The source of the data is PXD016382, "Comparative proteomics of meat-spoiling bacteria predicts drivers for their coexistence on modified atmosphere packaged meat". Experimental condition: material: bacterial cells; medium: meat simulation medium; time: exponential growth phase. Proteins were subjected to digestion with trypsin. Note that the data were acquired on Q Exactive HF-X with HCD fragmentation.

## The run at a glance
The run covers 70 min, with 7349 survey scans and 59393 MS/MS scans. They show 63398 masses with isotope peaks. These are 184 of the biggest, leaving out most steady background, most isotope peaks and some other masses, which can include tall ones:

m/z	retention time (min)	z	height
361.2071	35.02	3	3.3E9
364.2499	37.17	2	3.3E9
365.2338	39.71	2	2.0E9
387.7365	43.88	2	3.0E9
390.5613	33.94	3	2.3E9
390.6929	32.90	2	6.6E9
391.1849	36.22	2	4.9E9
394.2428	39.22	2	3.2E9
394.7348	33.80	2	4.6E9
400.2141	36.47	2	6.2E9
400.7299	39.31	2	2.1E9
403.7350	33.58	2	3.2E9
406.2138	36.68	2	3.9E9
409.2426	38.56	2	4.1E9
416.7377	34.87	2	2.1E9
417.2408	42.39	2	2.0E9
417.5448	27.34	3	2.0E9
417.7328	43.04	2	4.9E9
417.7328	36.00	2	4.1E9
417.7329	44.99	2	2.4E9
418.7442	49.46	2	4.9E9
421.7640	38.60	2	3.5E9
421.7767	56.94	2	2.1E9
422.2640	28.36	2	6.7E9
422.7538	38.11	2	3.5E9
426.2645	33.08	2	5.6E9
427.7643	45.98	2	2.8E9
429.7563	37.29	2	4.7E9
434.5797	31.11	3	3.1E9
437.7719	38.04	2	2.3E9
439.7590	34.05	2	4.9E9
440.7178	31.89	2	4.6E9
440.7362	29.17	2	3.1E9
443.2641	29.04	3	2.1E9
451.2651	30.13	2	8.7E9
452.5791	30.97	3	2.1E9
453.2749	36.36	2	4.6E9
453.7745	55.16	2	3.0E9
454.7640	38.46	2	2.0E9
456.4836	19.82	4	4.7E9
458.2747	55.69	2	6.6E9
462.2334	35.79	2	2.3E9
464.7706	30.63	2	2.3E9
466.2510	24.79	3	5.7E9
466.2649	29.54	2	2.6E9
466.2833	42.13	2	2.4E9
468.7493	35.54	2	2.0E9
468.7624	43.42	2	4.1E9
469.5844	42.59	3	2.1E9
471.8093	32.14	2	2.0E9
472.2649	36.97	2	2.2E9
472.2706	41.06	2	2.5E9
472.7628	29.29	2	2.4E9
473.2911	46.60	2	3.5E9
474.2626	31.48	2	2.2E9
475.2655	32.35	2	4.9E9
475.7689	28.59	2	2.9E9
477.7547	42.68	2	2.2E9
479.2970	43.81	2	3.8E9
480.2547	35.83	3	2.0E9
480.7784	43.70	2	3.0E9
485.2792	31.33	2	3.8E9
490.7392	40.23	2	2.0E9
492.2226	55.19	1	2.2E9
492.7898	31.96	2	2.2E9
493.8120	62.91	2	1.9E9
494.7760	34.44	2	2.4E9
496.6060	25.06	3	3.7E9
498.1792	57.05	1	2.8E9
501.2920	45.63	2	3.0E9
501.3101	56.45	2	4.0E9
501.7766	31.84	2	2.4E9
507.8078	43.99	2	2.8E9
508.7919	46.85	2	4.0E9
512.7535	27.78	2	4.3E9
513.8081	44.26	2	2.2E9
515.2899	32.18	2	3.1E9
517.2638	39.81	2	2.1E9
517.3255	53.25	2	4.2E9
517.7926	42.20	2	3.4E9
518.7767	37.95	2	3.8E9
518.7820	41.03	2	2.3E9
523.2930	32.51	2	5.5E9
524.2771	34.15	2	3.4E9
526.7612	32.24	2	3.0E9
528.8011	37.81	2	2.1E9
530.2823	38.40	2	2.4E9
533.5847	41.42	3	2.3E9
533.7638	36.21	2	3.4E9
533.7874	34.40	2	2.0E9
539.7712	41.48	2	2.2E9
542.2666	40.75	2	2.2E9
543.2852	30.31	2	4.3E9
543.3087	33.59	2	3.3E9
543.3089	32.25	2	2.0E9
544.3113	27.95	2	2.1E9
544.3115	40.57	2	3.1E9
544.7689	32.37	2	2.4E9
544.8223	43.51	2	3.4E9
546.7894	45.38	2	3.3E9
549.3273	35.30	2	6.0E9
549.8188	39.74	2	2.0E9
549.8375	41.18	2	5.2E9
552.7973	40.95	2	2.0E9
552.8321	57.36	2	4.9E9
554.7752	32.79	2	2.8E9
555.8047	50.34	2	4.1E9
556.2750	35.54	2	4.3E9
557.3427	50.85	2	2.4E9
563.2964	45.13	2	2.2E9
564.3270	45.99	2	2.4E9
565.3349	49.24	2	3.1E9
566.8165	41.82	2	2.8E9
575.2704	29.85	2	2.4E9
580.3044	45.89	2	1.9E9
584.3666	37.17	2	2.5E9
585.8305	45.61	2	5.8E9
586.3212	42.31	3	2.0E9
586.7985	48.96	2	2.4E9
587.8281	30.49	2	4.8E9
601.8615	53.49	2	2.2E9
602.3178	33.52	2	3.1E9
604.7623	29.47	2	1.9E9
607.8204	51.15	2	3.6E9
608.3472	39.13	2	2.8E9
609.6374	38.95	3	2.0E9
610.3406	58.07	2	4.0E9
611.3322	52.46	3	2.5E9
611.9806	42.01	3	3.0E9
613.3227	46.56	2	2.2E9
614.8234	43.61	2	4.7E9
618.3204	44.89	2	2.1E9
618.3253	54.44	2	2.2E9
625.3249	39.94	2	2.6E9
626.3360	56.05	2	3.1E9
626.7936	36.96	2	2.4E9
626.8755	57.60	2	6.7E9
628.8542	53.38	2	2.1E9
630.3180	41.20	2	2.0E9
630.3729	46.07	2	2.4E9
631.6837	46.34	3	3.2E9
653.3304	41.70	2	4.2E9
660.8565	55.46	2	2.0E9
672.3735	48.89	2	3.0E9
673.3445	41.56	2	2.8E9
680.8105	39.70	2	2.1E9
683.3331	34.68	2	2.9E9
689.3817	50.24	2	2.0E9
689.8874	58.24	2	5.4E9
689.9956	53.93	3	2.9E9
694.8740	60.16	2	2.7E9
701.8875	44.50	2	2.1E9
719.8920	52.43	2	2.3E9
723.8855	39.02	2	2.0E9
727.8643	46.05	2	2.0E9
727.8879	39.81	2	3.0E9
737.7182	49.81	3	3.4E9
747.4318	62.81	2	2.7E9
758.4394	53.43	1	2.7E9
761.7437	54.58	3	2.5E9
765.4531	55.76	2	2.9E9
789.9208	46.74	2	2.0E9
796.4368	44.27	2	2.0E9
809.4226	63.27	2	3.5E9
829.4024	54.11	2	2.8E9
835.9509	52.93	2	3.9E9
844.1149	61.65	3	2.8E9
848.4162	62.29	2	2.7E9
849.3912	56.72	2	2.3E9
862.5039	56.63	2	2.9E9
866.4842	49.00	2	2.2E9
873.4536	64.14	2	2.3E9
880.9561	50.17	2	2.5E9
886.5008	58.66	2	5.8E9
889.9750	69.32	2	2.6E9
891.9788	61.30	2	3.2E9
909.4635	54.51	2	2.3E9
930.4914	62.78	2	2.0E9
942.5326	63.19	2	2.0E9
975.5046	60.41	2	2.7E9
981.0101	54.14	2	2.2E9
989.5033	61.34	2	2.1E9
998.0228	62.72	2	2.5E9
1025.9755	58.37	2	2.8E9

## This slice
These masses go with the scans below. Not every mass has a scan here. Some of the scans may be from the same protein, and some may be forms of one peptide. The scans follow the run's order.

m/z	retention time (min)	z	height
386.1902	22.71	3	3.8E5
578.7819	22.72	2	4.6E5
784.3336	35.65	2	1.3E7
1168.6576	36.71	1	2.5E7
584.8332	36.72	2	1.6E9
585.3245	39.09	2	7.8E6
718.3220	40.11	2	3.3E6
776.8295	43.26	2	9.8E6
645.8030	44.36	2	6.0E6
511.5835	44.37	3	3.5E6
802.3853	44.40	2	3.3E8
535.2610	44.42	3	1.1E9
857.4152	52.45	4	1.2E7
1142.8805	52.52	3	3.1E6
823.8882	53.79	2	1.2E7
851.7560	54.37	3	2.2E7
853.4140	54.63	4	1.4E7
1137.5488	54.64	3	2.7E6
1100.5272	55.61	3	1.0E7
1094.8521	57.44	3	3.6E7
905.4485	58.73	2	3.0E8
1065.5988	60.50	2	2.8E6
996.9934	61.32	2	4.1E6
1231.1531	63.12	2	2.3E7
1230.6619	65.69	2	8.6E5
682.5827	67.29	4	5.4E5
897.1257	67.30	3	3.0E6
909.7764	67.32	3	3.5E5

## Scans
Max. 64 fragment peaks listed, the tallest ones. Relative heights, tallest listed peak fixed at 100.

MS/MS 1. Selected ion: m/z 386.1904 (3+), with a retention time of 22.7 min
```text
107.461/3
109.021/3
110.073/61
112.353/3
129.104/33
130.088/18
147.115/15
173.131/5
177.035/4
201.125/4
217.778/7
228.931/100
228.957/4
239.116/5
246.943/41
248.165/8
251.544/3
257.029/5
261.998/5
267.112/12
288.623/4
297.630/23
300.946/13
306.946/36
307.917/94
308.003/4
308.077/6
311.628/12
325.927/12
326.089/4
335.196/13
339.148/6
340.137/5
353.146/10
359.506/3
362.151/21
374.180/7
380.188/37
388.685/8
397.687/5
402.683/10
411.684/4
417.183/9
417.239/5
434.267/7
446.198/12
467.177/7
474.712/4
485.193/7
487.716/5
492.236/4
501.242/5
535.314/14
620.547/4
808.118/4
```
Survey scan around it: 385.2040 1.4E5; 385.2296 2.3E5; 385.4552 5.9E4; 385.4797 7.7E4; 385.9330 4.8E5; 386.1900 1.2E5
Top candidate: HEMSHTVSTK, 99%
Fragment annotation:
y1+ +K 147.115
y2+ +T 248.165
y3+ +S 335.196
y4+ +V 434.267
y5+ +T 535.314
b2+ +HE 267.112
b4+ +MS 485.193
b5++ +H 311.628
b6++ +T 362.151
b7++ +V 411.684
y1-H2O+ 129.104
y1-NH3+ 130.088
y4-NH3+ 417.239
y9-H2O++ 501.242
b4-H2O+ 467.177
b6-H2O++ 353.146
b7-H2O++ 402.683
b8-H2O++ 446.198
a2+ 239.116
p-H2O+++ 380.188
imm. H 110.073

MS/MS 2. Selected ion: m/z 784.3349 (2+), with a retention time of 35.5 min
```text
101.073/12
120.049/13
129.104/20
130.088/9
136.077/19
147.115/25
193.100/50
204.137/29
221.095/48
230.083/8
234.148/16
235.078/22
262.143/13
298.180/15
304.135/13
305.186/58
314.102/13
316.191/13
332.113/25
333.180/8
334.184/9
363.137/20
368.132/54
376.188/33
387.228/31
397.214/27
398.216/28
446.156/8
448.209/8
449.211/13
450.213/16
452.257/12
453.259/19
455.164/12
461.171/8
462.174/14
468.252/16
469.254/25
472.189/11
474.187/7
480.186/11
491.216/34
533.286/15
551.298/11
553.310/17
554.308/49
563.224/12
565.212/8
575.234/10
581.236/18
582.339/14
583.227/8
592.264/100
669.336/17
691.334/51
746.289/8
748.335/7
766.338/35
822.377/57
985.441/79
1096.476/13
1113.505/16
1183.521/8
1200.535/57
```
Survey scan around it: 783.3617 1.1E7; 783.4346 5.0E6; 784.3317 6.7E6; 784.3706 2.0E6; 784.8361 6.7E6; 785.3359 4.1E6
Top candidate: GYM(ox)SQYMVTDNDK, 99%
Fragment annotation:
y1+ +K 147.115
y2+ +D 262.143
y3+ +N 376.188
y4+ +D 491.216
y5+ +T 592.264
y6+ +V 691.334
y7+ +M 822.377
y8+ +Y 985.441
y9+ +Q 1113.505
y10+ +S 1200.535
b2+ +GY 221.095
b3+ +M(ox) 368.132
b4+ +S 455.164
b5+ +Q 583.227
b6+ +Y 746.289
y1-H2O+ 129.104
y1-NH3+ 130.088
y4-NH3+ 474.187
y5-NH3+ 575.234
y9-NH3+ 1096.476
b3-CH4SO+ 304.135
b5-H2O+ 565.212
a2+ 193.100
int M(ox)S 235.078
int M(ox)SQ 363.137
int TDND 446.156
imm. Q 101.073
imm. Y 136.077

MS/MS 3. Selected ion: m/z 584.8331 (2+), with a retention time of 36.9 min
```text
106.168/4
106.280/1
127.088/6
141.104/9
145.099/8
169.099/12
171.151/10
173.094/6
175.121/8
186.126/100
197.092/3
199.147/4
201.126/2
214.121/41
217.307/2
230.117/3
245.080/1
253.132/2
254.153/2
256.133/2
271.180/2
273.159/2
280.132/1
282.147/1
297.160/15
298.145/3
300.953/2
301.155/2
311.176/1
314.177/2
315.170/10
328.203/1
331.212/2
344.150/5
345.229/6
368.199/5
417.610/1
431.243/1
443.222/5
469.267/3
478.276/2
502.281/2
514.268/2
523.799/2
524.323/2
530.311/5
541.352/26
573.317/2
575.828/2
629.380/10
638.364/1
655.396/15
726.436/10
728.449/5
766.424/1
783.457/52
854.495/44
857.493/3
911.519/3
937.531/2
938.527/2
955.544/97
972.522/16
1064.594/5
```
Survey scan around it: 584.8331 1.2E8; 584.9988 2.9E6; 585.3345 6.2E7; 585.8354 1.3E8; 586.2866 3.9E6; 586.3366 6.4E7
Top candidate: NVTAGANPVGIR, 99%
Fragment annotation:
y1+ +R 175.121
y3+ +GI 345.229
y5+ +PV 541.352
y6+ +N 655.396
y6++ 328.203
y7+ +A 726.436
y8+ +G 783.457
y9+ +A 854.495
y10+ +T 955.544
y10++ 478.276
b2+ +NV 214.121
b3+ +T 315.170
b6+ +AGA 514.268
y2-NH3+ 271.180
y5-NH3+ 524.323
y6-NH3+ 638.364
y8-NH3+ 766.424
y10-H2O+ 937.531
y10-H2O++ 469.267
b2-NH3+ 197.092
b3-H2O+ 297.160
b3-NH3+ 298.145
b4-H2O+ 368.199
a2+ 186.126
p-H2O++ 575.828
int TA-CO 145.099
int TA 173.094
int VT 201.126
int TAG 230.117
int PVG 254.153
int TAGA 301.155
int NPV 311.176
y10-H2O+ 13C 938.527

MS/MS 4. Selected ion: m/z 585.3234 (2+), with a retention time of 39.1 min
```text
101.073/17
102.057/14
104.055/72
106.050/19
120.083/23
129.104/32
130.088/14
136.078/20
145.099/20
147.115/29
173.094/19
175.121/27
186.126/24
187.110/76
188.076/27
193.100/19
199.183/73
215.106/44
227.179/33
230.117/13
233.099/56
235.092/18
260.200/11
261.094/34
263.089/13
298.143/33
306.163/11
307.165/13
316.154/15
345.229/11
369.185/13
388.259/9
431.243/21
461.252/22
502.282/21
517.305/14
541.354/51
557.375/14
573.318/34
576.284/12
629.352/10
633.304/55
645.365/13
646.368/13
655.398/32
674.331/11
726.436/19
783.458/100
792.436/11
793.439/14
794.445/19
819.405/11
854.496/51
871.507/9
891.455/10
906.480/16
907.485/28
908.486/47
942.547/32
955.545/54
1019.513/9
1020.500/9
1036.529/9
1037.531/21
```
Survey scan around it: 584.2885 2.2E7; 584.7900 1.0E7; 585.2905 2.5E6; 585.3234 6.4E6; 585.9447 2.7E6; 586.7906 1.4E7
Relative to scan 3, this peptide measures about 0.98 Da heavier. The peaks in common include scan 3's y1+, y3+, y5+, y6+, y7+, y8+, y9+ and y10+. Shifted by that mass: scan 3's b2+ to 215.106, b3+ to 316.154.
Top candidate: N(deam)VTAGANPVGIR, 95%
Fragment annotation:
y1+ +R 175.121
y3+ +GI 345.229
y5+ +PV 541.354
y6+ +N 655.398
y7+ +A 726.436
y8+ +G 783.458
y9+ +A 854.496
y10+ +T 955.545
b2+ +N(deam)V 215.106
b3+ +T 316.154
b3-H2O+ 298.143
b4-H2O+ 369.185
a2+ 187.110
int TAG 230.117

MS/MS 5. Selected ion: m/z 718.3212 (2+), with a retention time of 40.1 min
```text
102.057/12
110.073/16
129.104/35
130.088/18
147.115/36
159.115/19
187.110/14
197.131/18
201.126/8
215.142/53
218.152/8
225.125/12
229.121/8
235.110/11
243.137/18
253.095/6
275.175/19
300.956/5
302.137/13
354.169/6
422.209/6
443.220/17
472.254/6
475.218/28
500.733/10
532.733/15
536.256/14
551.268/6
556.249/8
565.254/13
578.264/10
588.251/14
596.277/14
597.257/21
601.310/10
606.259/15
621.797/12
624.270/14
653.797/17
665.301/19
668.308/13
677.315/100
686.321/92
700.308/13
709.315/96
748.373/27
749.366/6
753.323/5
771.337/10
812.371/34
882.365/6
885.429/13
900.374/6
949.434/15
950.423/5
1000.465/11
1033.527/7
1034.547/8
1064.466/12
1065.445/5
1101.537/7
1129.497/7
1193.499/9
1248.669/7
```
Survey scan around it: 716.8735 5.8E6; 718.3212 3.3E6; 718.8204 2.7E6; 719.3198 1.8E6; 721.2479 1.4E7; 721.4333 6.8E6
Top candidate: ELEDHFENM(ox)GAK, 99%
Fragment annotation:
y1+ +K 147.115
y2+ +A 218.152
y3+ +G 275.175
y4+ +M(ox) 422.209
y5+ +N 536.256
y6+ +E 665.301
y7+ +F 812.371
y8+ +H 949.434
y8++ 475.218
y9+ +D 1064.466
y9++ 532.733
y10+ +E 1193.499
y10++ 597.257
y11++ +L 653.797
b2+ +EL 243.137
b5+ +EDH 624.270
b6+ +F 771.337
b7+ +E 900.374
y1-H2O+ 129.104
y1-NH3+ 130.088
y2-NH3+ 201.126
y5-CH4SO+ 472.254
y7-CH4SO+ 748.373
y8-CH4SO+ 885.429
y8-CH4SO++ 443.220
y9-CH4SO+ 1000.465
y9-CH4SO++ 500.733
y10-CH4SO+ 1129.497
y10-CH4SO++ 565.254
y10-H2O++ 588.251
y11-CH4SO++ 621.797
b2-H2O+ 225.125
b3-H2O+ 354.169
b5-H2O+ 606.259
b6-H2O+ 753.323
b7-H2O+ 882.365
a1+ 102.057
a2+ 215.142
a5+ 596.277
p-CH4SO++ 686.321
p-H2O++ 709.315
int DH 253.095
imm. H 110.073

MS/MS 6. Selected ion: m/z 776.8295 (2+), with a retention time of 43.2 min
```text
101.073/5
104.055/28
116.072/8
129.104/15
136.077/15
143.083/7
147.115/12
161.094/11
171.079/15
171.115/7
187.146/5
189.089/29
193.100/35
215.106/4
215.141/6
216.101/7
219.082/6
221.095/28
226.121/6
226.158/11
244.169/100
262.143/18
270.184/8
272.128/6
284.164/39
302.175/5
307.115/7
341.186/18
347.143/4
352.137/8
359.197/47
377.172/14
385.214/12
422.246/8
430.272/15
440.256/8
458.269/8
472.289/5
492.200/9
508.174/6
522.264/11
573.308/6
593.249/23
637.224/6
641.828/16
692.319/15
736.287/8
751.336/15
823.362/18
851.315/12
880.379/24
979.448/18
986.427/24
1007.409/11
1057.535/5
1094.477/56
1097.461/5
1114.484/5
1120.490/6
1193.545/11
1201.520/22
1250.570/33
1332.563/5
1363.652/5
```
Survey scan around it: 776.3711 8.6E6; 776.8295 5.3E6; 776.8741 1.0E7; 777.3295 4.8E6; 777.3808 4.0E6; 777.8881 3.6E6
Compared with scan 2, the neutral mass is about 15.01 Da lighter. The peaks in common include that scan's b2+, y1+ and y2+.
Top candidate: GYMSQYMVTDN(deam)DK, 99%
Fragment annotation:
y1+ +K 147.115
y2+ +D 262.143
y3+ +N(deam) 377.172
y4+ +D 492.200
y5+ +T 593.249
y6+ +V 692.319
y7+ +M 823.362
y8+ +Y 986.427
y9+ +Q 1114.484
y10+ +S 1201.520
y11+ +M 1332.563
b2+ +GY 221.095
b3+ +M 352.137
y1-H2O+ 129.104
y9-NH3+ 1097.461
a2+ 193.100
int MSQ 347.143
imm. Q 101.073
imm. M 104.055
imm. Y 136.077

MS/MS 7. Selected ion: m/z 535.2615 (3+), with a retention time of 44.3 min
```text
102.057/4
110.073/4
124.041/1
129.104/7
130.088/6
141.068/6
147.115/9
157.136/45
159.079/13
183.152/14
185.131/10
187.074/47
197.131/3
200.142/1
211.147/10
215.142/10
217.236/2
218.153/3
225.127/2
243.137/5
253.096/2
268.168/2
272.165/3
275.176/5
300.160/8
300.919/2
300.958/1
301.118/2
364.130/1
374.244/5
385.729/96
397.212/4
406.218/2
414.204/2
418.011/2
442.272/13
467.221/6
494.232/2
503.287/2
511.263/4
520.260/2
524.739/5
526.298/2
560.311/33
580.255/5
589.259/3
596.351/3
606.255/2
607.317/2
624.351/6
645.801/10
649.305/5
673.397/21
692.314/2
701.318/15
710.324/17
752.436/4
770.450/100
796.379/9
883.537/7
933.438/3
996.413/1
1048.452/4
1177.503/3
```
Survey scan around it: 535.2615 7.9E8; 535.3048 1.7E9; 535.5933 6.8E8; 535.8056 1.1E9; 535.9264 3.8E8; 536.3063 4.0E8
Relative to scan 5, the neutral mass is about 168.13 Da heavier. The peaks in common include scan 5's y1+, y2+ and y3+.
Top candidate: AIELEDHFENMGAK, 99%
Fragment annotation:
y1+ +K 147.115
y2+ +A 218.153
y3+ +G 275.176
y4+ +M 406.218
y5+ +N 520.260
y6+ +E 649.305
y7+ +F 796.379
y8+ +H 933.438
y8++ 467.221
y9++ +D 524.739
y10+ +E 1177.503
y10++ 589.259
y11++ +L 645.801
y12++ +E 710.324
b2+ +AI 185.131
y1-H2O+ 129.104
y1-NH3+ 130.088
y2-H2O+ 200.142
y10-H2O++ 580.255
y12-H2O++ 701.318
a2+ 157.136
imm. E 102.057
imm. H 110.073
Probable second peptide in the scan: GELPLGENLK (2+, m/z 535.30): b2+ 187.074, b3+ 300.160, y3+ 374.244, b4+ 397.212, y4+ 503.287, y5+ 560.311, y6+ 673.397, y7+ 770.450, y8+ 883.537

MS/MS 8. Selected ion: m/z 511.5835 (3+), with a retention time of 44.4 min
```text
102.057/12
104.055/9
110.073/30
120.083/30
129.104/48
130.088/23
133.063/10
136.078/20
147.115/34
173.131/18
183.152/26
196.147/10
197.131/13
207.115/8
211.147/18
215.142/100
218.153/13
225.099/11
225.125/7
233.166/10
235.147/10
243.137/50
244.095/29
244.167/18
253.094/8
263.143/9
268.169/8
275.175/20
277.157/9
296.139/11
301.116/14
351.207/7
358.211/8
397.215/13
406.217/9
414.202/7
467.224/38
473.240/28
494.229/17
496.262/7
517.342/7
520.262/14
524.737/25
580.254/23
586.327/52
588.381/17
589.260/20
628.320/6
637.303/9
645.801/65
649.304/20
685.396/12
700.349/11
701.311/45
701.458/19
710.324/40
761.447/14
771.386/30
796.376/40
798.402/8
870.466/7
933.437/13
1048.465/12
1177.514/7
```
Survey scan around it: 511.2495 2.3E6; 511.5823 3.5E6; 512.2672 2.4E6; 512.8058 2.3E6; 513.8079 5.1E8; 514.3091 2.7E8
Against scan 7, the neutral mass is about 71.03 Da lighter. The peaks in common include scan 7's y7+, y8+, y8++, y9++, y10+, y10++, y11++ and y12++.
Top candidate: IELEDHFENMGAK, 90%
Fragment annotation:
y1+ +K 147.115
y2+ +A 218.153
y3+ +G 275.175
y4+ +M 406.217
y5+ +N 520.262
y6+ +E 649.304
y7+ +F 796.376
y8+ +H 933.437
y8++ 467.224
y9+ +D 1048.465
y9++ 524.737
y10+ +E 1177.514
y10++ 589.260
y11++ +L 645.801
y12++ +E 710.324
b2+ +IE 243.137
y1-H2O+ 129.104
y1-NH3+ 130.088
y10-H2O++ 580.254
b2-H2O+ 225.125
a2+ 215.142
int DH-CO 225.099
int EN 244.095
int DH 253.094
imm. E 102.057
imm. M 104.055
imm. H 110.073
imm. F 120.083

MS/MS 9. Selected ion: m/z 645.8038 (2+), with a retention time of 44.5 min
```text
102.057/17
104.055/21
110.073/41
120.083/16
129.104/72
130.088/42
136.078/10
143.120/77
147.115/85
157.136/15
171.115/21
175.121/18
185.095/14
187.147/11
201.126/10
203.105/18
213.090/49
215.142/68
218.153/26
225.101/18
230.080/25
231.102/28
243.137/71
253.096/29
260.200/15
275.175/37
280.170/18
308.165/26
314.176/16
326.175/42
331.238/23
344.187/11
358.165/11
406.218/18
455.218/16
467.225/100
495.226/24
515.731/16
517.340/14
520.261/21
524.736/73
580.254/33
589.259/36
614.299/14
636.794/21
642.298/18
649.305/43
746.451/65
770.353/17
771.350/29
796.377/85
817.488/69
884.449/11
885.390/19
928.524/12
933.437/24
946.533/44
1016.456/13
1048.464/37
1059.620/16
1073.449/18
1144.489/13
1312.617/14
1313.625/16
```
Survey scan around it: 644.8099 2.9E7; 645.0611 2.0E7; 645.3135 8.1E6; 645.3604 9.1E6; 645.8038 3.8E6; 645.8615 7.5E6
Compared with scan 8, the neutral mass is about 242.14 Da lighter. Shared peaks include that scan's y5+, y6+, y7+, y8+, y8++, y9+, y9++ and y10++.
Top candidate: LEDHFENMGAK, 99%
Fragment annotation:
y1+ +K 147.115
y2+ +A 218.153
y3+ +G 275.175
y4+ +M 406.218
y5+ +N 520.261
y6+ +E 649.305
y7+ +F 796.377
y8+ +H 933.437
y8++ 467.225
y9+ +D 1048.464
y9++ 524.736
y10++ +E 589.259
b2+ +LE 243.137
b3+ +D 358.165
b4+ +H 495.226
b5+ +F 642.298
b7+ +EN 885.390
b9+ +MG 1073.449
b10+ +A 1144.489
y1-H2O+ 129.104
y1-NH3+ 130.088
y2-NH3+ 201.126
y9-H2O++ 515.731
y10-H2O++ 580.254
a2+ 215.142
a5+ 614.299
p-H2O++ 636.794
int DH-CO 225.101
int DH 253.096
imm. E 102.057
imm. M 104.055
imm. H 110.073
imm. F 120.083

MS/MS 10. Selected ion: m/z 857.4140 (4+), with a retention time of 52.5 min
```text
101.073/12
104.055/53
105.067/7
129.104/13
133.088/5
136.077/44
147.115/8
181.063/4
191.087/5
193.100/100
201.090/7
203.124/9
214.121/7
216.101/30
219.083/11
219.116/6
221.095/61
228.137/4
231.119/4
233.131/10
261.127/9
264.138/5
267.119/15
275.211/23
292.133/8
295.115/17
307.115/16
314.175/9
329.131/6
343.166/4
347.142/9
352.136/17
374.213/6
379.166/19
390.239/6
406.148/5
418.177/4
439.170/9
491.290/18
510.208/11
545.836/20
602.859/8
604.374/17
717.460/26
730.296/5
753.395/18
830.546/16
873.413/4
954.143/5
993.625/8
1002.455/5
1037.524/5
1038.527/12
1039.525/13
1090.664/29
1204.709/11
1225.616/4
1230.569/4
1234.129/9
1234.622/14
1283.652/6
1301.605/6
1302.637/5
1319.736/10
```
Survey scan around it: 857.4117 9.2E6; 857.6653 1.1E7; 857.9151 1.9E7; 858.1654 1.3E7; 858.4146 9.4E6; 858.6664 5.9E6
Against scan 6, the neutral mass is about 1873.98 Da heavier. Recurring here: that scan's b2+, b3+ and y1+.
Top candidate: GYMSQYMVTDNDKM(ox)EANLDNPYILITDKK, 95%
Fragment annotation:
y1+ +K 147.115
y2+ +K 275.211
y3+ +D 390.239
y4+ +T 491.290
y5+ +I 604.374
y6+ +L 717.460
y7+ +I 830.546
y9+ +PY 1090.664
y9++ 545.836
y10+ +N 1204.709
y10++ 602.859
y11+ +D 1319.736
y21++ 1234.129
y22++ +V 1283.652
y24+++ +YM 954.143
b2+ +GY 221.095
b3+ +M 352.136
b4+ +S 439.170
b6+ +QY 730.296
y1-H2O+ 129.104
y21-NH3++ 1225.616
a2+ 193.100
int MS-CO 191.087
int EA 201.090
int MV-CO 203.124
int SQ 216.101
int MS 219.083
int NL 228.137
int MV 231.119
int PY-CO 233.131
int PY 261.127
int QY-CO 264.138
int YM-CO 267.119
int QY 292.133
int YM 295.115
int MSQ-H2O 329.131
int NLD 343.166
int MSQ 347.142
int PYI 374.213
int SQY 379.166
int YMSQ 510.208
imm. Q 101.073
imm. M 104.055
imm. Y 136.077
y21++ 13C 1234.622

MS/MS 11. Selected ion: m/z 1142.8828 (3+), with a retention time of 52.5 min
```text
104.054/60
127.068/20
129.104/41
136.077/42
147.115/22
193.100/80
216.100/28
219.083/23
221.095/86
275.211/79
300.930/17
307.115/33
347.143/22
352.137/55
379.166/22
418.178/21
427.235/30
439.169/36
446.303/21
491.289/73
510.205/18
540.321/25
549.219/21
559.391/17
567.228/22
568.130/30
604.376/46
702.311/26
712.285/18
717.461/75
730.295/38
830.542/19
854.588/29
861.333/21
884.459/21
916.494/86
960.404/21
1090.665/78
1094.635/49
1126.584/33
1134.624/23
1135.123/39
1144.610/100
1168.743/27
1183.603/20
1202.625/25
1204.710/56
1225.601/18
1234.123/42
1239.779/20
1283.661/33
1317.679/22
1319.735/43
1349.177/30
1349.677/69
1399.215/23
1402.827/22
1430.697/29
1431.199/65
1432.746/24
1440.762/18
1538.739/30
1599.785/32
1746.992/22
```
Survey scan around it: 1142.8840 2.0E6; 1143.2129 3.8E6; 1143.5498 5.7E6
Same neutral mass as scan 10, at another charge and at about the same time. The peaks in common include that scan's y5+, y6+, y7+, y9+, y10+, y11+, y21++ and y22++.
Top candidate: GYMSQYMVTDNDKM(ox)EANLDNPYILITDKK, 99%
Fragment annotation:
y1+ +K 147.115
y2+ +K 275.211
y4+ +TD 491.289
y5+ +I 604.376
y6+ +L 717.461
y7+ +I 830.542
y9+ +PY 1090.665
y10+ +N 1204.710
y11+ +D 1319.735
y20++ 1183.603
y21++ +T 1234.123
y22++ +V 1283.661
y23++ +M 1349.177
y24++ +Y 1430.697
b2+ +GY 221.095
b3+ +M 352.137
b4+ +S 439.169
b5+ +Q 567.228
b6+ +Y 730.295
b7+ +M 861.333
b8+ +V 960.404
y1-H2O+ 129.104
y21-NH3++ 1225.601
b5-H2O+ 549.219
b6-H2O+ 712.285
a2+ 193.100
int SQ 216.100
int MS 219.083
int MSQ 347.143
int SQY 379.166
int YMSQ 510.205
imm. M 104.054
imm. Y 136.077
y23++ 13C 1349.677
y24++ 13C 1431.199

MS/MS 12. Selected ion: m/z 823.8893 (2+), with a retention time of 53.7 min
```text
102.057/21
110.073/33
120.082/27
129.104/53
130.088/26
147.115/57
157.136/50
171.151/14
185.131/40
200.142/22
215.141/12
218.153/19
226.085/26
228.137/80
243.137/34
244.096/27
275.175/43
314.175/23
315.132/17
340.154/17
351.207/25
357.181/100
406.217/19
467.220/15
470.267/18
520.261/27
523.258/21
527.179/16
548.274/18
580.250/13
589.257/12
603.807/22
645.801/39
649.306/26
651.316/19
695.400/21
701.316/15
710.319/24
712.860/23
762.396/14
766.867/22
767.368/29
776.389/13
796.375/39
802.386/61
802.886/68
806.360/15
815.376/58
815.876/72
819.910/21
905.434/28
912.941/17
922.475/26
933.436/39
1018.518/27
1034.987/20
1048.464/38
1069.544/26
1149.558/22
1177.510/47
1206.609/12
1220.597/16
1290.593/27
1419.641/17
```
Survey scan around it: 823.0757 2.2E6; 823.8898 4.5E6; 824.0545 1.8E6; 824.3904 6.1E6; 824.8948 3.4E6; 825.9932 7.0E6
Against scan 7, the neutral mass is about 43.00 Da heavier. Recurring here: scan 7's y6+, y7+, y8+, y8++, y10+, y10++, y11++ and y12++. Moved by the same mass: scan 7's b2+ to 228.137.
Top candidate: (carb)-AIELEDHFENMGAK, 85%
Fragment annotation:
y1+ +K 147.115
y2+ +A 218.153
y3+ +G 275.175
y4+ +M 406.217
y5+ +N 520.261
y6+ +E 649.306
y7+ +F 796.375
y8+ +H 933.436
y8++ 467.220
y9+ +D 1048.464
y10+ +E 1177.510
y10++ 589.257
y11+ +L 1290.593
y11++ 645.801
y12+ +E 1419.641
y12++ 710.319
y13++ +I 766.867
b2+ +(carb)-AI 228.137
b3+ +E 357.181
b4+ +L 470.267
y1-H2O+ 129.104
y1-NH3+ 130.088
y10-H2O++ 580.250
y12-H2O++ 701.316
a2+ 200.142
p-NH3++ 815.376
int IE-CO 215.141
int EN-H2O 226.085
int IE 243.137
int EN 244.096
imm. E 102.057
imm. H 110.073
imm. F 120.082
y13++ 13C 767.368
p-NH3++ 13C 815.876

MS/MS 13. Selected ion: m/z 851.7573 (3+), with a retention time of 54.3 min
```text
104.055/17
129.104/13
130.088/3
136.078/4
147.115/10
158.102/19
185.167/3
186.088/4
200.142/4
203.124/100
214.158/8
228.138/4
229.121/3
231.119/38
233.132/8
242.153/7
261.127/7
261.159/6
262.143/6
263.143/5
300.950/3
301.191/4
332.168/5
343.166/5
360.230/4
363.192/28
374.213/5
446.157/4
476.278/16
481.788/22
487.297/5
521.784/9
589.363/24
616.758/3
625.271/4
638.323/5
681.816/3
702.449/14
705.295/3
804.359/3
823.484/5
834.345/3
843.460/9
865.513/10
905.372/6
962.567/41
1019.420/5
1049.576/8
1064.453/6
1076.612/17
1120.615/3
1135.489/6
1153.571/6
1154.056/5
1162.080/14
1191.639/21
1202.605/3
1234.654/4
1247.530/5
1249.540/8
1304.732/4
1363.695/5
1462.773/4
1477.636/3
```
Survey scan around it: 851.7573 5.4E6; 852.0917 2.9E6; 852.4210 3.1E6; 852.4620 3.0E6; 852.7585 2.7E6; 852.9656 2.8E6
Top candidate: MVTDNDKMEANLDNPYILITDK, 99%
Fragment annotation:
y1+ +K 147.115
y2+ +D 262.143
y3+ +T 363.192
y4+ +I 476.278
y5+ +L 589.363
y6+ +I 702.449
y7+ +Y 865.513
y8+ +P 962.567
y8++ 481.788
y9+ +N 1076.612
y10+ +D 1191.639
y11+ +L 1304.732
y20++ 1162.080
b2+ +MV 231.119
b3+ +T 332.168
b7+ 804.359
b9+ +ME 1064.453
b10+ +A 1135.489
b11+ +N 1249.540
b11++ 625.271
b12++ +L 681.816
b13+ +D 1477.636
y1-H2O+ 129.104
y1-NH3+ 130.088
y20-NH3++ 1153.571
y21-H2O++ 1202.605
b11-NH3++ 616.758
a2+ 203.124
int AN 186.088
int NL-CO 200.142
int NL 228.138
int LD 229.121
int PY-CO 233.132
int PY 261.127
int NLD 343.166
int PYI 374.213
int TDND 446.157
int PYIL 487.297
imm. M 104.055
imm. Y 136.078

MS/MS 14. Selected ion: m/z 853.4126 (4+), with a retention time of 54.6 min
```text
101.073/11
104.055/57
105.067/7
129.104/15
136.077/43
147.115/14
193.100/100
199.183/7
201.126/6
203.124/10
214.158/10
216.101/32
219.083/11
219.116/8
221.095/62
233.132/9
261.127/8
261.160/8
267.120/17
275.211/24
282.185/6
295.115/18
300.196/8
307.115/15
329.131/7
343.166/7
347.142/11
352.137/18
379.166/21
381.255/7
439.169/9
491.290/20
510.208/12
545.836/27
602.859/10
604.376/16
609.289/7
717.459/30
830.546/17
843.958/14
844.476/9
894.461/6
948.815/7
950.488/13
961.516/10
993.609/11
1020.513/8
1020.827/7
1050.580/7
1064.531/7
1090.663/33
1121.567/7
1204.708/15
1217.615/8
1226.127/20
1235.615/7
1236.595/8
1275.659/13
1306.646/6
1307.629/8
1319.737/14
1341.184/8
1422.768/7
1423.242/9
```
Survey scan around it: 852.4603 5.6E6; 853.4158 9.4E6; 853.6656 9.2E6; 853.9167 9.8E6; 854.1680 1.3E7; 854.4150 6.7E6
Compared with scan 11, the neutral mass is about 16.01 Da lighter. The peaks in common include that scan's y2+, y4+, y5+, y6+, y7+, y9+, y10+ and y11+. Moved by the same mass, divided by the ion's charge: that scan's y21++ to 1226.127, y22++ to 1275.659, y23++ to 1341.184.
Top candidate: GYMSQYMVTDNDKMEANLDNPYILITDKK, 99%
Fragment annotation:
y1+ +K 147.115
y2+ +K 275.211
y4+ +TD 491.290
y5+ +I 604.376
y6+ +L 717.459
y7+ +I 830.546
y8+ +Y 993.609
y9+ +P 1090.663
y9++ 545.836
y10+ +N 1204.708
y10++ 602.859
y11+ +D 1319.737
y21++ 1226.127
y22++ +V 1275.659
y23++ +M 1341.184
y23+++ 894.461
y24+++ +Y 948.815
y26+++ +SQ 1020.513
b2+ +GY 221.095
b3+ +M 352.137
b4+ +S 439.169
y1-H2O+ 129.104
y21-NH3++ 1217.615
a2+ 193.100
int VT 201.126
int SQ 216.101
int MS 219.083
int PY-CO 233.132
int PY 261.127
int YM-CO 267.120
int YM 295.115
int MSQ-H2O 329.131
int NLD 343.166
int MSQ 347.142
int SQY 379.166
int YMSQ 510.208
imm. Q 101.073
imm. M 104.055
imm. Y 136.077
Probable second peptide in the scan: VVTVANGNPLMEFGTR (2+, m/z 852.95): b3+ 300.196, y8+ 950.488, y9+ 1064.531, y12+ 1306.646

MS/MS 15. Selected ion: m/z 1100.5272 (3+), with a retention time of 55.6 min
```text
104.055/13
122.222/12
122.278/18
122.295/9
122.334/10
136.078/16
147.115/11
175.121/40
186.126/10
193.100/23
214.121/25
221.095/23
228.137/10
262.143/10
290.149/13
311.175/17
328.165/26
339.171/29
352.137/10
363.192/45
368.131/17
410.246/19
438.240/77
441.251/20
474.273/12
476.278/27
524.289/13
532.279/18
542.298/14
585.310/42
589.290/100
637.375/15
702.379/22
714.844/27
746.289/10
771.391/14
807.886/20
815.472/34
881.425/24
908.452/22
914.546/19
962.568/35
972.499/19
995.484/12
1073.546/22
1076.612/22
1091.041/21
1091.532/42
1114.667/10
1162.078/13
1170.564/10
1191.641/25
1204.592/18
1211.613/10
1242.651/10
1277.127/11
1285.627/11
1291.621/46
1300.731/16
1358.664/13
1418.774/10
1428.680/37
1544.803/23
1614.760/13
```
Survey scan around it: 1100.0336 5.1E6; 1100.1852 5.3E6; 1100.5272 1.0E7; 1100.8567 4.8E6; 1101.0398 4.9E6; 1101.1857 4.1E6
Top candidate: GYM(ox)SQYMVTDNDKMEANLDNPYILITDK at M+1, 90%
Fragment annotation:
y1+ +K 147.115
y2+ +D 262.143
y3+ +T 363.192
y4+ +I 476.278
y8+ 962.568
y9+ +N 1076.612
y10+ +D 1191.641
y12+ +NL 1418.774
y20++ 1162.078
y21++ +V 1211.613
y22++ +M 1277.127
y23++ +Y 1358.664
b2+ +GY 221.095
b3+ +M(ox) 368.131
b6+ +SQY 746.289
a2+ 193.100
imm. M 104.055
imm. Y 136.078

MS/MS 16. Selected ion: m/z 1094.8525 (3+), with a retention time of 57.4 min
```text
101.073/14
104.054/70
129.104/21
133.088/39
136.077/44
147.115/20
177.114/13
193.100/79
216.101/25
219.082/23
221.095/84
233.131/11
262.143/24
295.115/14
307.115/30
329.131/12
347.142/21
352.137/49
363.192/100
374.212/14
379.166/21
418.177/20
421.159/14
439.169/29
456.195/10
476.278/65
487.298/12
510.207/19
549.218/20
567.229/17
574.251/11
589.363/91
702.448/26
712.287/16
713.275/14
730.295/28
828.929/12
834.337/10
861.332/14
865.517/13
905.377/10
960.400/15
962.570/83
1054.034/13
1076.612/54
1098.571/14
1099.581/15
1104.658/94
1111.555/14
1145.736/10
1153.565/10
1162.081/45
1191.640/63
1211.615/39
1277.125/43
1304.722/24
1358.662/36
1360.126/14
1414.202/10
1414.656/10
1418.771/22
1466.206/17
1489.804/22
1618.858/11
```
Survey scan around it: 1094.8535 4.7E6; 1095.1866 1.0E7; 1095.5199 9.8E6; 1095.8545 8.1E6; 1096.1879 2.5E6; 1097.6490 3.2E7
Compared with scan 14, the neutral mass is about 128.09 Da lighter. Shared peaks include scan 14's b2+, b3+, b4+ and y1+. Shifted by that mass: scan 14's y6+ to 589.363 (y5+ here), y7+ to 702.448 (y6+ here), y8+ to 865.517 (y7+ here), y9+ to 962.570 (y8+ here), y10+ to 1076.612 (y9+ here).
Top candidate: GYMSQYMVTDNDKMEANLDNPYILITDK, 99%
Fragment annotation:
y1+ +K 147.115
y2+ +D 262.143
y3+ +T 363.192
y4+ +I 476.278
y5+ +L 589.363
y6+ +I 702.448
y7+ +Y 865.517
y8+ +P 962.570
y9+ +N 1076.612
y10+ +D 1191.640
y11+ +L 1304.722
y12+ +N 1418.771
y13+ +A 1489.804
y14+ +E 1618.858
y18++ 1054.034
y19++ +D 1111.555
y20++ +T 1162.081
y21++ +V 1211.615
y22++ +M 1277.125
y23++ +Y 1358.662
y25++ +SQ 1466.206
b2+ +GY 221.095
b3+ +M 352.137
b4+ +S 439.169
b5+ +Q 567.229
b6+ +Y 730.295
b7+ +M 861.332
b8+ +V 960.400
y1-H2O+ 129.104
y20-NH3++ 1153.565
b4-H2O+ 421.159
b5-H2O+ 549.218
b6-H2O+ 712.287
b6-NH3+ 713.275
a2+ 193.100
int SQ 216.101
int MS 219.082
int YM 295.115
int MSQ-H2O 329.131
int MSQ 347.142
int PYI 374.212
int SQY 379.166
int PYIL 487.298
int YMSQ 510.207
imm. Q 101.073
imm. M 104.054
imm. Y 136.077

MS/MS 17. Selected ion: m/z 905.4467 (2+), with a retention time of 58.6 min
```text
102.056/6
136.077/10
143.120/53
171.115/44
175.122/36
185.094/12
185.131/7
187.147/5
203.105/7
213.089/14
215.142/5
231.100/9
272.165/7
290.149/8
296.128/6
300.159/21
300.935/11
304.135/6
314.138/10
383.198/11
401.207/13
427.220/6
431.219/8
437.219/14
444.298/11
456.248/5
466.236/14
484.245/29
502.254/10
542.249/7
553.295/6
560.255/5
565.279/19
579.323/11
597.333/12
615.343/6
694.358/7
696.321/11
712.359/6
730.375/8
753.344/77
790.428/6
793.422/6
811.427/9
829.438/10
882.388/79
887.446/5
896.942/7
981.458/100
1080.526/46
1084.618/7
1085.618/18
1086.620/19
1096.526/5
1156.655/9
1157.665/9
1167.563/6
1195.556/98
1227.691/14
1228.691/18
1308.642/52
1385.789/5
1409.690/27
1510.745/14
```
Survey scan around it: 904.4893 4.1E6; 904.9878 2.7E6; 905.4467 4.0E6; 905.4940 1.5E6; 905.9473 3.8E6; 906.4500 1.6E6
Top candidate: GIETTLDVVEGMQFDR, 99%
Fragment annotation:
y1+ +R 175.122
y2+ +D 290.149
y3+ +F 437.219
y4+ +Q 565.279
y5+ +M 696.321
y6+ +G 753.344
y7+ +E 882.388
y8+ +V 981.458
y9+ +V 1080.526
y10+ +D 1195.556
y11+ +L 1308.642
y12+ +T 1409.690
y13+ +T 1510.745
b2+ +GI 171.115
b3+ +E 300.159
b4+ +T 401.207
b5+ +T 502.254
b6+ +L 615.343
b7+ +D 730.375
b8+ +V 829.438
b4-H2O+ 383.198
b5-H2O+ 484.245
b6-H2O+ 597.333
b7-H2O+ 712.359
b8-H2O+ 811.427
a2+ 143.120
a3+ 272.165
p-NH3++ 896.942
int TT-H2O 185.094
int TL-CO 187.147
int TT 203.105
int ET-H2O 213.089
int TL 215.142
int ET 231.100
int TTLD 431.219
imm. E 102.056

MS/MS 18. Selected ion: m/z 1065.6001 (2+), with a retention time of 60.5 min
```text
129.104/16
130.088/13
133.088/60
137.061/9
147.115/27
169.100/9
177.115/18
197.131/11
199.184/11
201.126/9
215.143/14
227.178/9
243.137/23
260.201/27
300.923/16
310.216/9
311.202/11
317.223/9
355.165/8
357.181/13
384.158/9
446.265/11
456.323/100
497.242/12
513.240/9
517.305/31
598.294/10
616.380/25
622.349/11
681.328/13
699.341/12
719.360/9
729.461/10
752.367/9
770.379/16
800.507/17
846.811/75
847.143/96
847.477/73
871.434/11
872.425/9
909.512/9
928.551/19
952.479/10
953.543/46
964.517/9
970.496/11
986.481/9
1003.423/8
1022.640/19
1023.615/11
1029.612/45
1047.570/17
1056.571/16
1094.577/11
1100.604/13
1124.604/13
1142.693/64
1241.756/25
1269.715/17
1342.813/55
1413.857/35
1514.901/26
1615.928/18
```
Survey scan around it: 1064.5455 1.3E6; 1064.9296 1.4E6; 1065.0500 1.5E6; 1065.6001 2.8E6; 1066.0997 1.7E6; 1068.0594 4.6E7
Top candidate: IAGDGTTTATVLTQAIVAEGLK, 99%
Fragment annotation:
y1+ +K 147.115
y2+ +L 260.201
y3+ +G 317.223
y4+ +E 446.265
y5+ +A 517.305
y6+ +V 616.380
y7+ +I 729.461
y8+ +A 800.507
y9+ +Q 928.551
y10+ +T 1029.612
y11+ +L 1142.693
y12+ +V 1241.756
y13+ +T 1342.813
y14+ +A 1413.857
y15+ +T 1514.901
b4+ 357.181
y1-H2O+ 129.104
y1-NH3+ 130.088
b6-H2O+ 497.242
b7-H2O+ 598.294
b8-H2O+ 699.341
b9-H2O+ 770.379
b10-H2O+ 871.434
b11-H2O+ 970.496

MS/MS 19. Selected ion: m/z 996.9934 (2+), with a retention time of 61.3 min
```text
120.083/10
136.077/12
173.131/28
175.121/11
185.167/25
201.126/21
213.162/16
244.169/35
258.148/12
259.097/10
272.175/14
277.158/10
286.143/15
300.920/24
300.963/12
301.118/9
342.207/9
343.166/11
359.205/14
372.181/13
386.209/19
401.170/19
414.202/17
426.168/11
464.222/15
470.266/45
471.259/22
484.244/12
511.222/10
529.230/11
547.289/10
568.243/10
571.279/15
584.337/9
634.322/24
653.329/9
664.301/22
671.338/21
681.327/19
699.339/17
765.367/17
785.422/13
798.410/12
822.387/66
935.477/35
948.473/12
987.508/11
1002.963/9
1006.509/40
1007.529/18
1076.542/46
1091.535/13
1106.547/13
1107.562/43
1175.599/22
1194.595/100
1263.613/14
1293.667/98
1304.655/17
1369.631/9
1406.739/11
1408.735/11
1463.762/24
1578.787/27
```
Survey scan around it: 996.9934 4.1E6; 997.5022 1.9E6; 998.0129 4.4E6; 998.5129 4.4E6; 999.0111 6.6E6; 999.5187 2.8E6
Top candidate: SISASNEEVGELIAEAMDK, 75%
Fragment annotation:
y4+ 464.222
y6+ +AE 664.301
y10+ 1076.542
y11+ +V 1175.599
y12+ +E 1304.655
b2+ +SI 201.126
y14-H2O++ 765.367
a2+ 173.131

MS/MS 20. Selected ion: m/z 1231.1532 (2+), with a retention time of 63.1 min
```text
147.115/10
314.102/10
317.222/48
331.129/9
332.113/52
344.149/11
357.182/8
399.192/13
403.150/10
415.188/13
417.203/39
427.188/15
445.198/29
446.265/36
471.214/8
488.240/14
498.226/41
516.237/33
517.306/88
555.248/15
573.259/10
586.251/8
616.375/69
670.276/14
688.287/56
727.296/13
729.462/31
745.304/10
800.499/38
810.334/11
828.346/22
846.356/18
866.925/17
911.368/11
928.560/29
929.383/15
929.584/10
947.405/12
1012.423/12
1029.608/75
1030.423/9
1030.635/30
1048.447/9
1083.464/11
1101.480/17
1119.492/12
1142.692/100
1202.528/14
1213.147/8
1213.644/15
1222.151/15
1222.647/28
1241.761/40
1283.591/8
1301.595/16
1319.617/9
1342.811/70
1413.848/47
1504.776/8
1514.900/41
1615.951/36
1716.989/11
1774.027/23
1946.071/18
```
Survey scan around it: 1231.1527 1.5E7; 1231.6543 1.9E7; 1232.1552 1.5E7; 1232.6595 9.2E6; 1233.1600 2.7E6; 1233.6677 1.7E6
Relative to scan 18, the neutral mass is about 331.11 Da heavier. Shared peaks include that scan's y8+, y9+, y10+, y11+, y12+, y13+, y14+ and y15+. Shifted by that mass: that scan's b4+ to 688.287 (b7+ here).
Top candidate: TN(deam)DIAGDGTTTATVLTQAIVAEGLK, 95%
Fragment annotation:
y1+ +K 147.115
y3+ +GL 317.222
y4+ +E 446.265
y5+ +A 517.306
y6+ +V 616.375
y7+ +I 729.462
y8+ +A 800.499
y9+ +Q 928.560
y10+ +T 1029.608
y11+ +L 1142.692
y12+ +V 1241.761
y13+ +T 1342.811
y14+ +A 1413.848
y15+ +T 1514.900
y16+ +T 1615.951
y17+ +T 1716.989
y18+ +G 1774.027
y20+ +GD 1946.071
b3+ +TN(deam)D 332.113
b4+ +I 445.198
b5+ +A 516.237
b6+ +G 573.259
b7+ +D 688.287
b8+ +G 745.304
b9+ +T 846.356
b10+ +T 947.405
b11+ +T 1048.447
b12+ +A 1119.492
b14+ +TV 1319.617
b3-H2O+ 314.102
b4-H2O+ 427.188
b5-H2O+ 498.226
b6-H2O+ 555.248
b7-H2O+ 670.276
b8-H2O+ 727.296
b9-H2O+ 828.346
b12-H2O+ 1101.480
b13-H2O+ 1202.528
b14-H2O+ 1301.595
a4+ 417.203
a5+ 488.240
p-H2O++ 1222.151
p-NH3++ 1222.647
int GDGT 331.129
int N(deam)DI 344.149
int DIAG 357.182
int N(deam)DIA 415.188

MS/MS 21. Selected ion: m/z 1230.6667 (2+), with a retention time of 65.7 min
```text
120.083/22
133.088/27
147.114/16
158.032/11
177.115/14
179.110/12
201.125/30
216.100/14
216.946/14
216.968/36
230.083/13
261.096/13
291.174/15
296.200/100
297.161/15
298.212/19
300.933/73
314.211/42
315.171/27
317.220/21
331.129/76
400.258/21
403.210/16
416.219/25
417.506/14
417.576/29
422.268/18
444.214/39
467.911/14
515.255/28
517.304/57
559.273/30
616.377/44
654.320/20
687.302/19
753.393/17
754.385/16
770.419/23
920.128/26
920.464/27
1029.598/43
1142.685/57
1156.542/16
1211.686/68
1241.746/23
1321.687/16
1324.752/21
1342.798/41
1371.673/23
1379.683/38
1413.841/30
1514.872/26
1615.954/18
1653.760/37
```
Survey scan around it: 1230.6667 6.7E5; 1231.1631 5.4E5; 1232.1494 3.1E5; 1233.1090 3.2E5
Against scan 20, this peptide measures about 0.97 Da lighter. Recurring here: that scan's y6+, y10+, y11+, y12+, y13+, y14+, y15+ and y16+. Shifted by that mass: that scan's b4+ to 444.214, b5+ to 515.255, b7+ to 687.302.
Top candidate: TNDIAGDGTTTATVLTQAIVAEGLK, 99%
Fragment annotation:
y1+ +K 147.114
y3+ +GL 317.220
y5+ +AE 517.304
y6+ +V 616.377
y10+ 1029.598
y11+ +L 1142.685
y12+ +V 1241.746
y13+ +T 1342.798
y14+ +A 1413.841
y15+ +T 1514.872
y16+ +T 1615.954
b2+ +TN 216.100
b3+ +D 331.129
b4+ +I 444.214
b5+ +A 515.255
b7+ +GD 687.302
a4+ 416.219
int TVL-H2O 296.200
int TVL 314.211

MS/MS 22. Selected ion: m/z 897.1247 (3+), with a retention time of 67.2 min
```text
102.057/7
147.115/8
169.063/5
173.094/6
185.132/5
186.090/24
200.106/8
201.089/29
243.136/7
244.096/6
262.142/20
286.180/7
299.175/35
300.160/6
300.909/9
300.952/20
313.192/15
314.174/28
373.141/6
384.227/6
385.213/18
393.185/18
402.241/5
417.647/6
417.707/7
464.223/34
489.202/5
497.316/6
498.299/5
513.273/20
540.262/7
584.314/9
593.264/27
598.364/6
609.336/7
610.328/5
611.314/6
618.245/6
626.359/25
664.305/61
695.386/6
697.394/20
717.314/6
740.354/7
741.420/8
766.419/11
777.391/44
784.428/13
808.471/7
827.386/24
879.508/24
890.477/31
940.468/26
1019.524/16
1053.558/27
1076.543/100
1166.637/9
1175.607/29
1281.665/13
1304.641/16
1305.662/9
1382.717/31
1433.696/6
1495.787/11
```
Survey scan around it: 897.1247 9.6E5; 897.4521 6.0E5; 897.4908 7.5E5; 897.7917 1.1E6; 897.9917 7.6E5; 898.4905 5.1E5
Top candidate: AEIAQIASISASNEEVGELIAEAMDK, 99%
Fragment annotation:
y1+ +K 147.115
y2+ +D 262.142
y3+ +M 393.185
y4+ +A 464.223
y5+ +E 593.264
y6+ +A 664.305
y7+ +I 777.391
y8+ +L 890.477
y9+ +E 1019.524
y10+ +G 1076.543
y11+ +V 1175.607
y13+ +EE 1433.696
b2+ +AE 201.089
b3+ +I 314.174
b4+ +A 385.213
b5+ +Q 513.273
b6+ +I 626.359
b7+ +A 697.394
b8+ +S 784.428
b6-NH3+ 609.336
b8-H2O+ 766.419
b9-H2O+ 879.508
a2+ 173.094
a3+ 286.180
a6+ 598.364
int IA 185.132
int AQ 200.106
int EI 243.136
int NE 244.096
int GEL 300.160
int IAQ 313.192
int NEE 373.141
int AQIA 384.227
imm. E 102.057
Probable second peptide in the scan: GQLITDIILSEAMAYR (2+, m/z 897.49): b2+ 186.090, b3+ 299.175, y4+ 540.262, b7+ 741.420, y7+ 827.386, y8+ 940.468, y9+ 1053.558, y10+ 1166.637, y11+ 1281.665, y12+ 1382.717

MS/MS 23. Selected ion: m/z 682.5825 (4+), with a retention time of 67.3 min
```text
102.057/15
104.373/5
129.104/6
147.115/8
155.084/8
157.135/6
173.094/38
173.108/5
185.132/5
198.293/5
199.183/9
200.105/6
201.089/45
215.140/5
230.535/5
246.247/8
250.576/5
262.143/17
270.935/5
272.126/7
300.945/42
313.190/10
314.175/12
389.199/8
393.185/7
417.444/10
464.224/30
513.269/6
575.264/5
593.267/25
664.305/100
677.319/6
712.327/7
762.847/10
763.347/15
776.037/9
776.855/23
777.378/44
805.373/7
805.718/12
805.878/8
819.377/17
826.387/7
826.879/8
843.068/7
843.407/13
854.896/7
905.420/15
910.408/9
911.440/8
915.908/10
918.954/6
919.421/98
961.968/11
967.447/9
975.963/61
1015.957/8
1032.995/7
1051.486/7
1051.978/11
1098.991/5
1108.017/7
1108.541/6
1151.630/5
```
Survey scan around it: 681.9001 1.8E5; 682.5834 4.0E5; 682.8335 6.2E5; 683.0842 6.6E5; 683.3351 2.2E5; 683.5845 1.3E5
Against scan 22, the neutral mass is about 37.95 Da heavier. Recurring here: scan 22's b5+, y1+, y2+, y3+, y4+, y5+, y6+ and y7+.
Top candidate: AEIAQIASISASNEEVGELIAEAMDK + a calcium ion in place of two protons (+37.947 Da) (site open), 90%
Fragment annotation:
y1+ +K 147.115
y2+ +D 262.143
y3+ +M 393.185
y4+ +A 464.224
y5+ +E 593.267
y6+ +A 664.305
y7+ +I 777.378
y7++ 389.199
y17++ 915.908
y19++ +SI 1015.957
y20++ +A 1051.486
y21++ +I 1108.017
b2+ +AE 201.089
b3+ +I 314.175
b5+ +AQ 513.269
y1-H2O+ 129.104
y5-H2O+ 575.264
a2+ 173.094
int AEA 272.126
int IAQ 313.190
imm. E 102.057

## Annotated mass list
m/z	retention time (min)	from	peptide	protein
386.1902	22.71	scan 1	HEMSHTVSTK	groL
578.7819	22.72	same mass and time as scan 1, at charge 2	HEMSHTVSTK	groL
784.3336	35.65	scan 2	GYM(ox)SQYMVTDNDK	groL
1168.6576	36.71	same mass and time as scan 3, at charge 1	NVTAGANPVGIR	groL
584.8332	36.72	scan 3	NVTAGANPVGIR	groL
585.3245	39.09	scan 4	N(deam)VTAGANPVGIR	groL
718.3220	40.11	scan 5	ELEDHFENM(ox)GAK	groL
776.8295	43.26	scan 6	GYMSQYMVTDN(deam)DK	groL
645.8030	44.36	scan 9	LEDHFENMGAK	groL
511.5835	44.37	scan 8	IELEDHFENMGAK	groL
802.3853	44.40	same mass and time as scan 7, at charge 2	AIELEDHFENMGAK	groL
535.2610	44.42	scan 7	AIELEDHFENMGAK	groL
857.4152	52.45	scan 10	GYMSQYMVTDNDKM(ox)EANLDNPYILITDKK	groL
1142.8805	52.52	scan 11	GYMSQYMVTDNDKM(ox)EANLDNPYILITDKK	groL
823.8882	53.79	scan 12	(carb)-AIELEDHFENMGAK	groL
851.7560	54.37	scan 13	MVTDNDKMEANLDNPYILITDK	groL
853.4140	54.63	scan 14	GYMSQYMVTDNDKMEANLDNPYILITDKK	groL
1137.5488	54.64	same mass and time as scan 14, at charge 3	GYMSQYMVTDNDKMEANLDNPYILITDKK	groL
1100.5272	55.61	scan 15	GYM(ox)SQYMVTDNDKMEANLDNPYILITDK at M+1	groL
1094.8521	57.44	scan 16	GYMSQYMVTDNDKMEANLDNPYILITDK	groL
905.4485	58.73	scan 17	GIETTLDVVEGMQFDR	groL
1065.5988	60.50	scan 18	IAGDGTTTATVLTQAIVAEGLK	groL
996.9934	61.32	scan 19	SISASNEEVGELIAEAMDK (uncertain)	groL, if the peptide is right
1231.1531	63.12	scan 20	TN(deam)DIAGDGTTTATVLTQAIVAEGLK	groL
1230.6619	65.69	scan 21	TNDIAGDGTTTATVLTQAIVAEGLK	groL
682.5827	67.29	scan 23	AEIAQIASISASNEEVGELIAEAMDK plus a calcium ion in place of two protons (+37.947 Da), site not determined	groL
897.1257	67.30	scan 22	AEIAQIASISASNEEVGELIAEAMDK	groL
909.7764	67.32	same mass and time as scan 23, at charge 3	AEIAQIASISASNEEVGELIAEAMDK + a calcium ion in place of two protons (+37.947 Da) (site open)	groL

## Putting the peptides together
- Scans 1, 2, 3, 4, 5, 6, 7, 8, 9, 10, 11, 12, 13, 14, 15, 16, 17, 18, 20, 21, 22 and 23: 14 peptides of Chaperonin GroEL (groL, A0A9Q3SX51). These scans cover residues 58-71, 80-116, 131-166 and 180-224 of its 539 residues. Scan 19 may belong here too.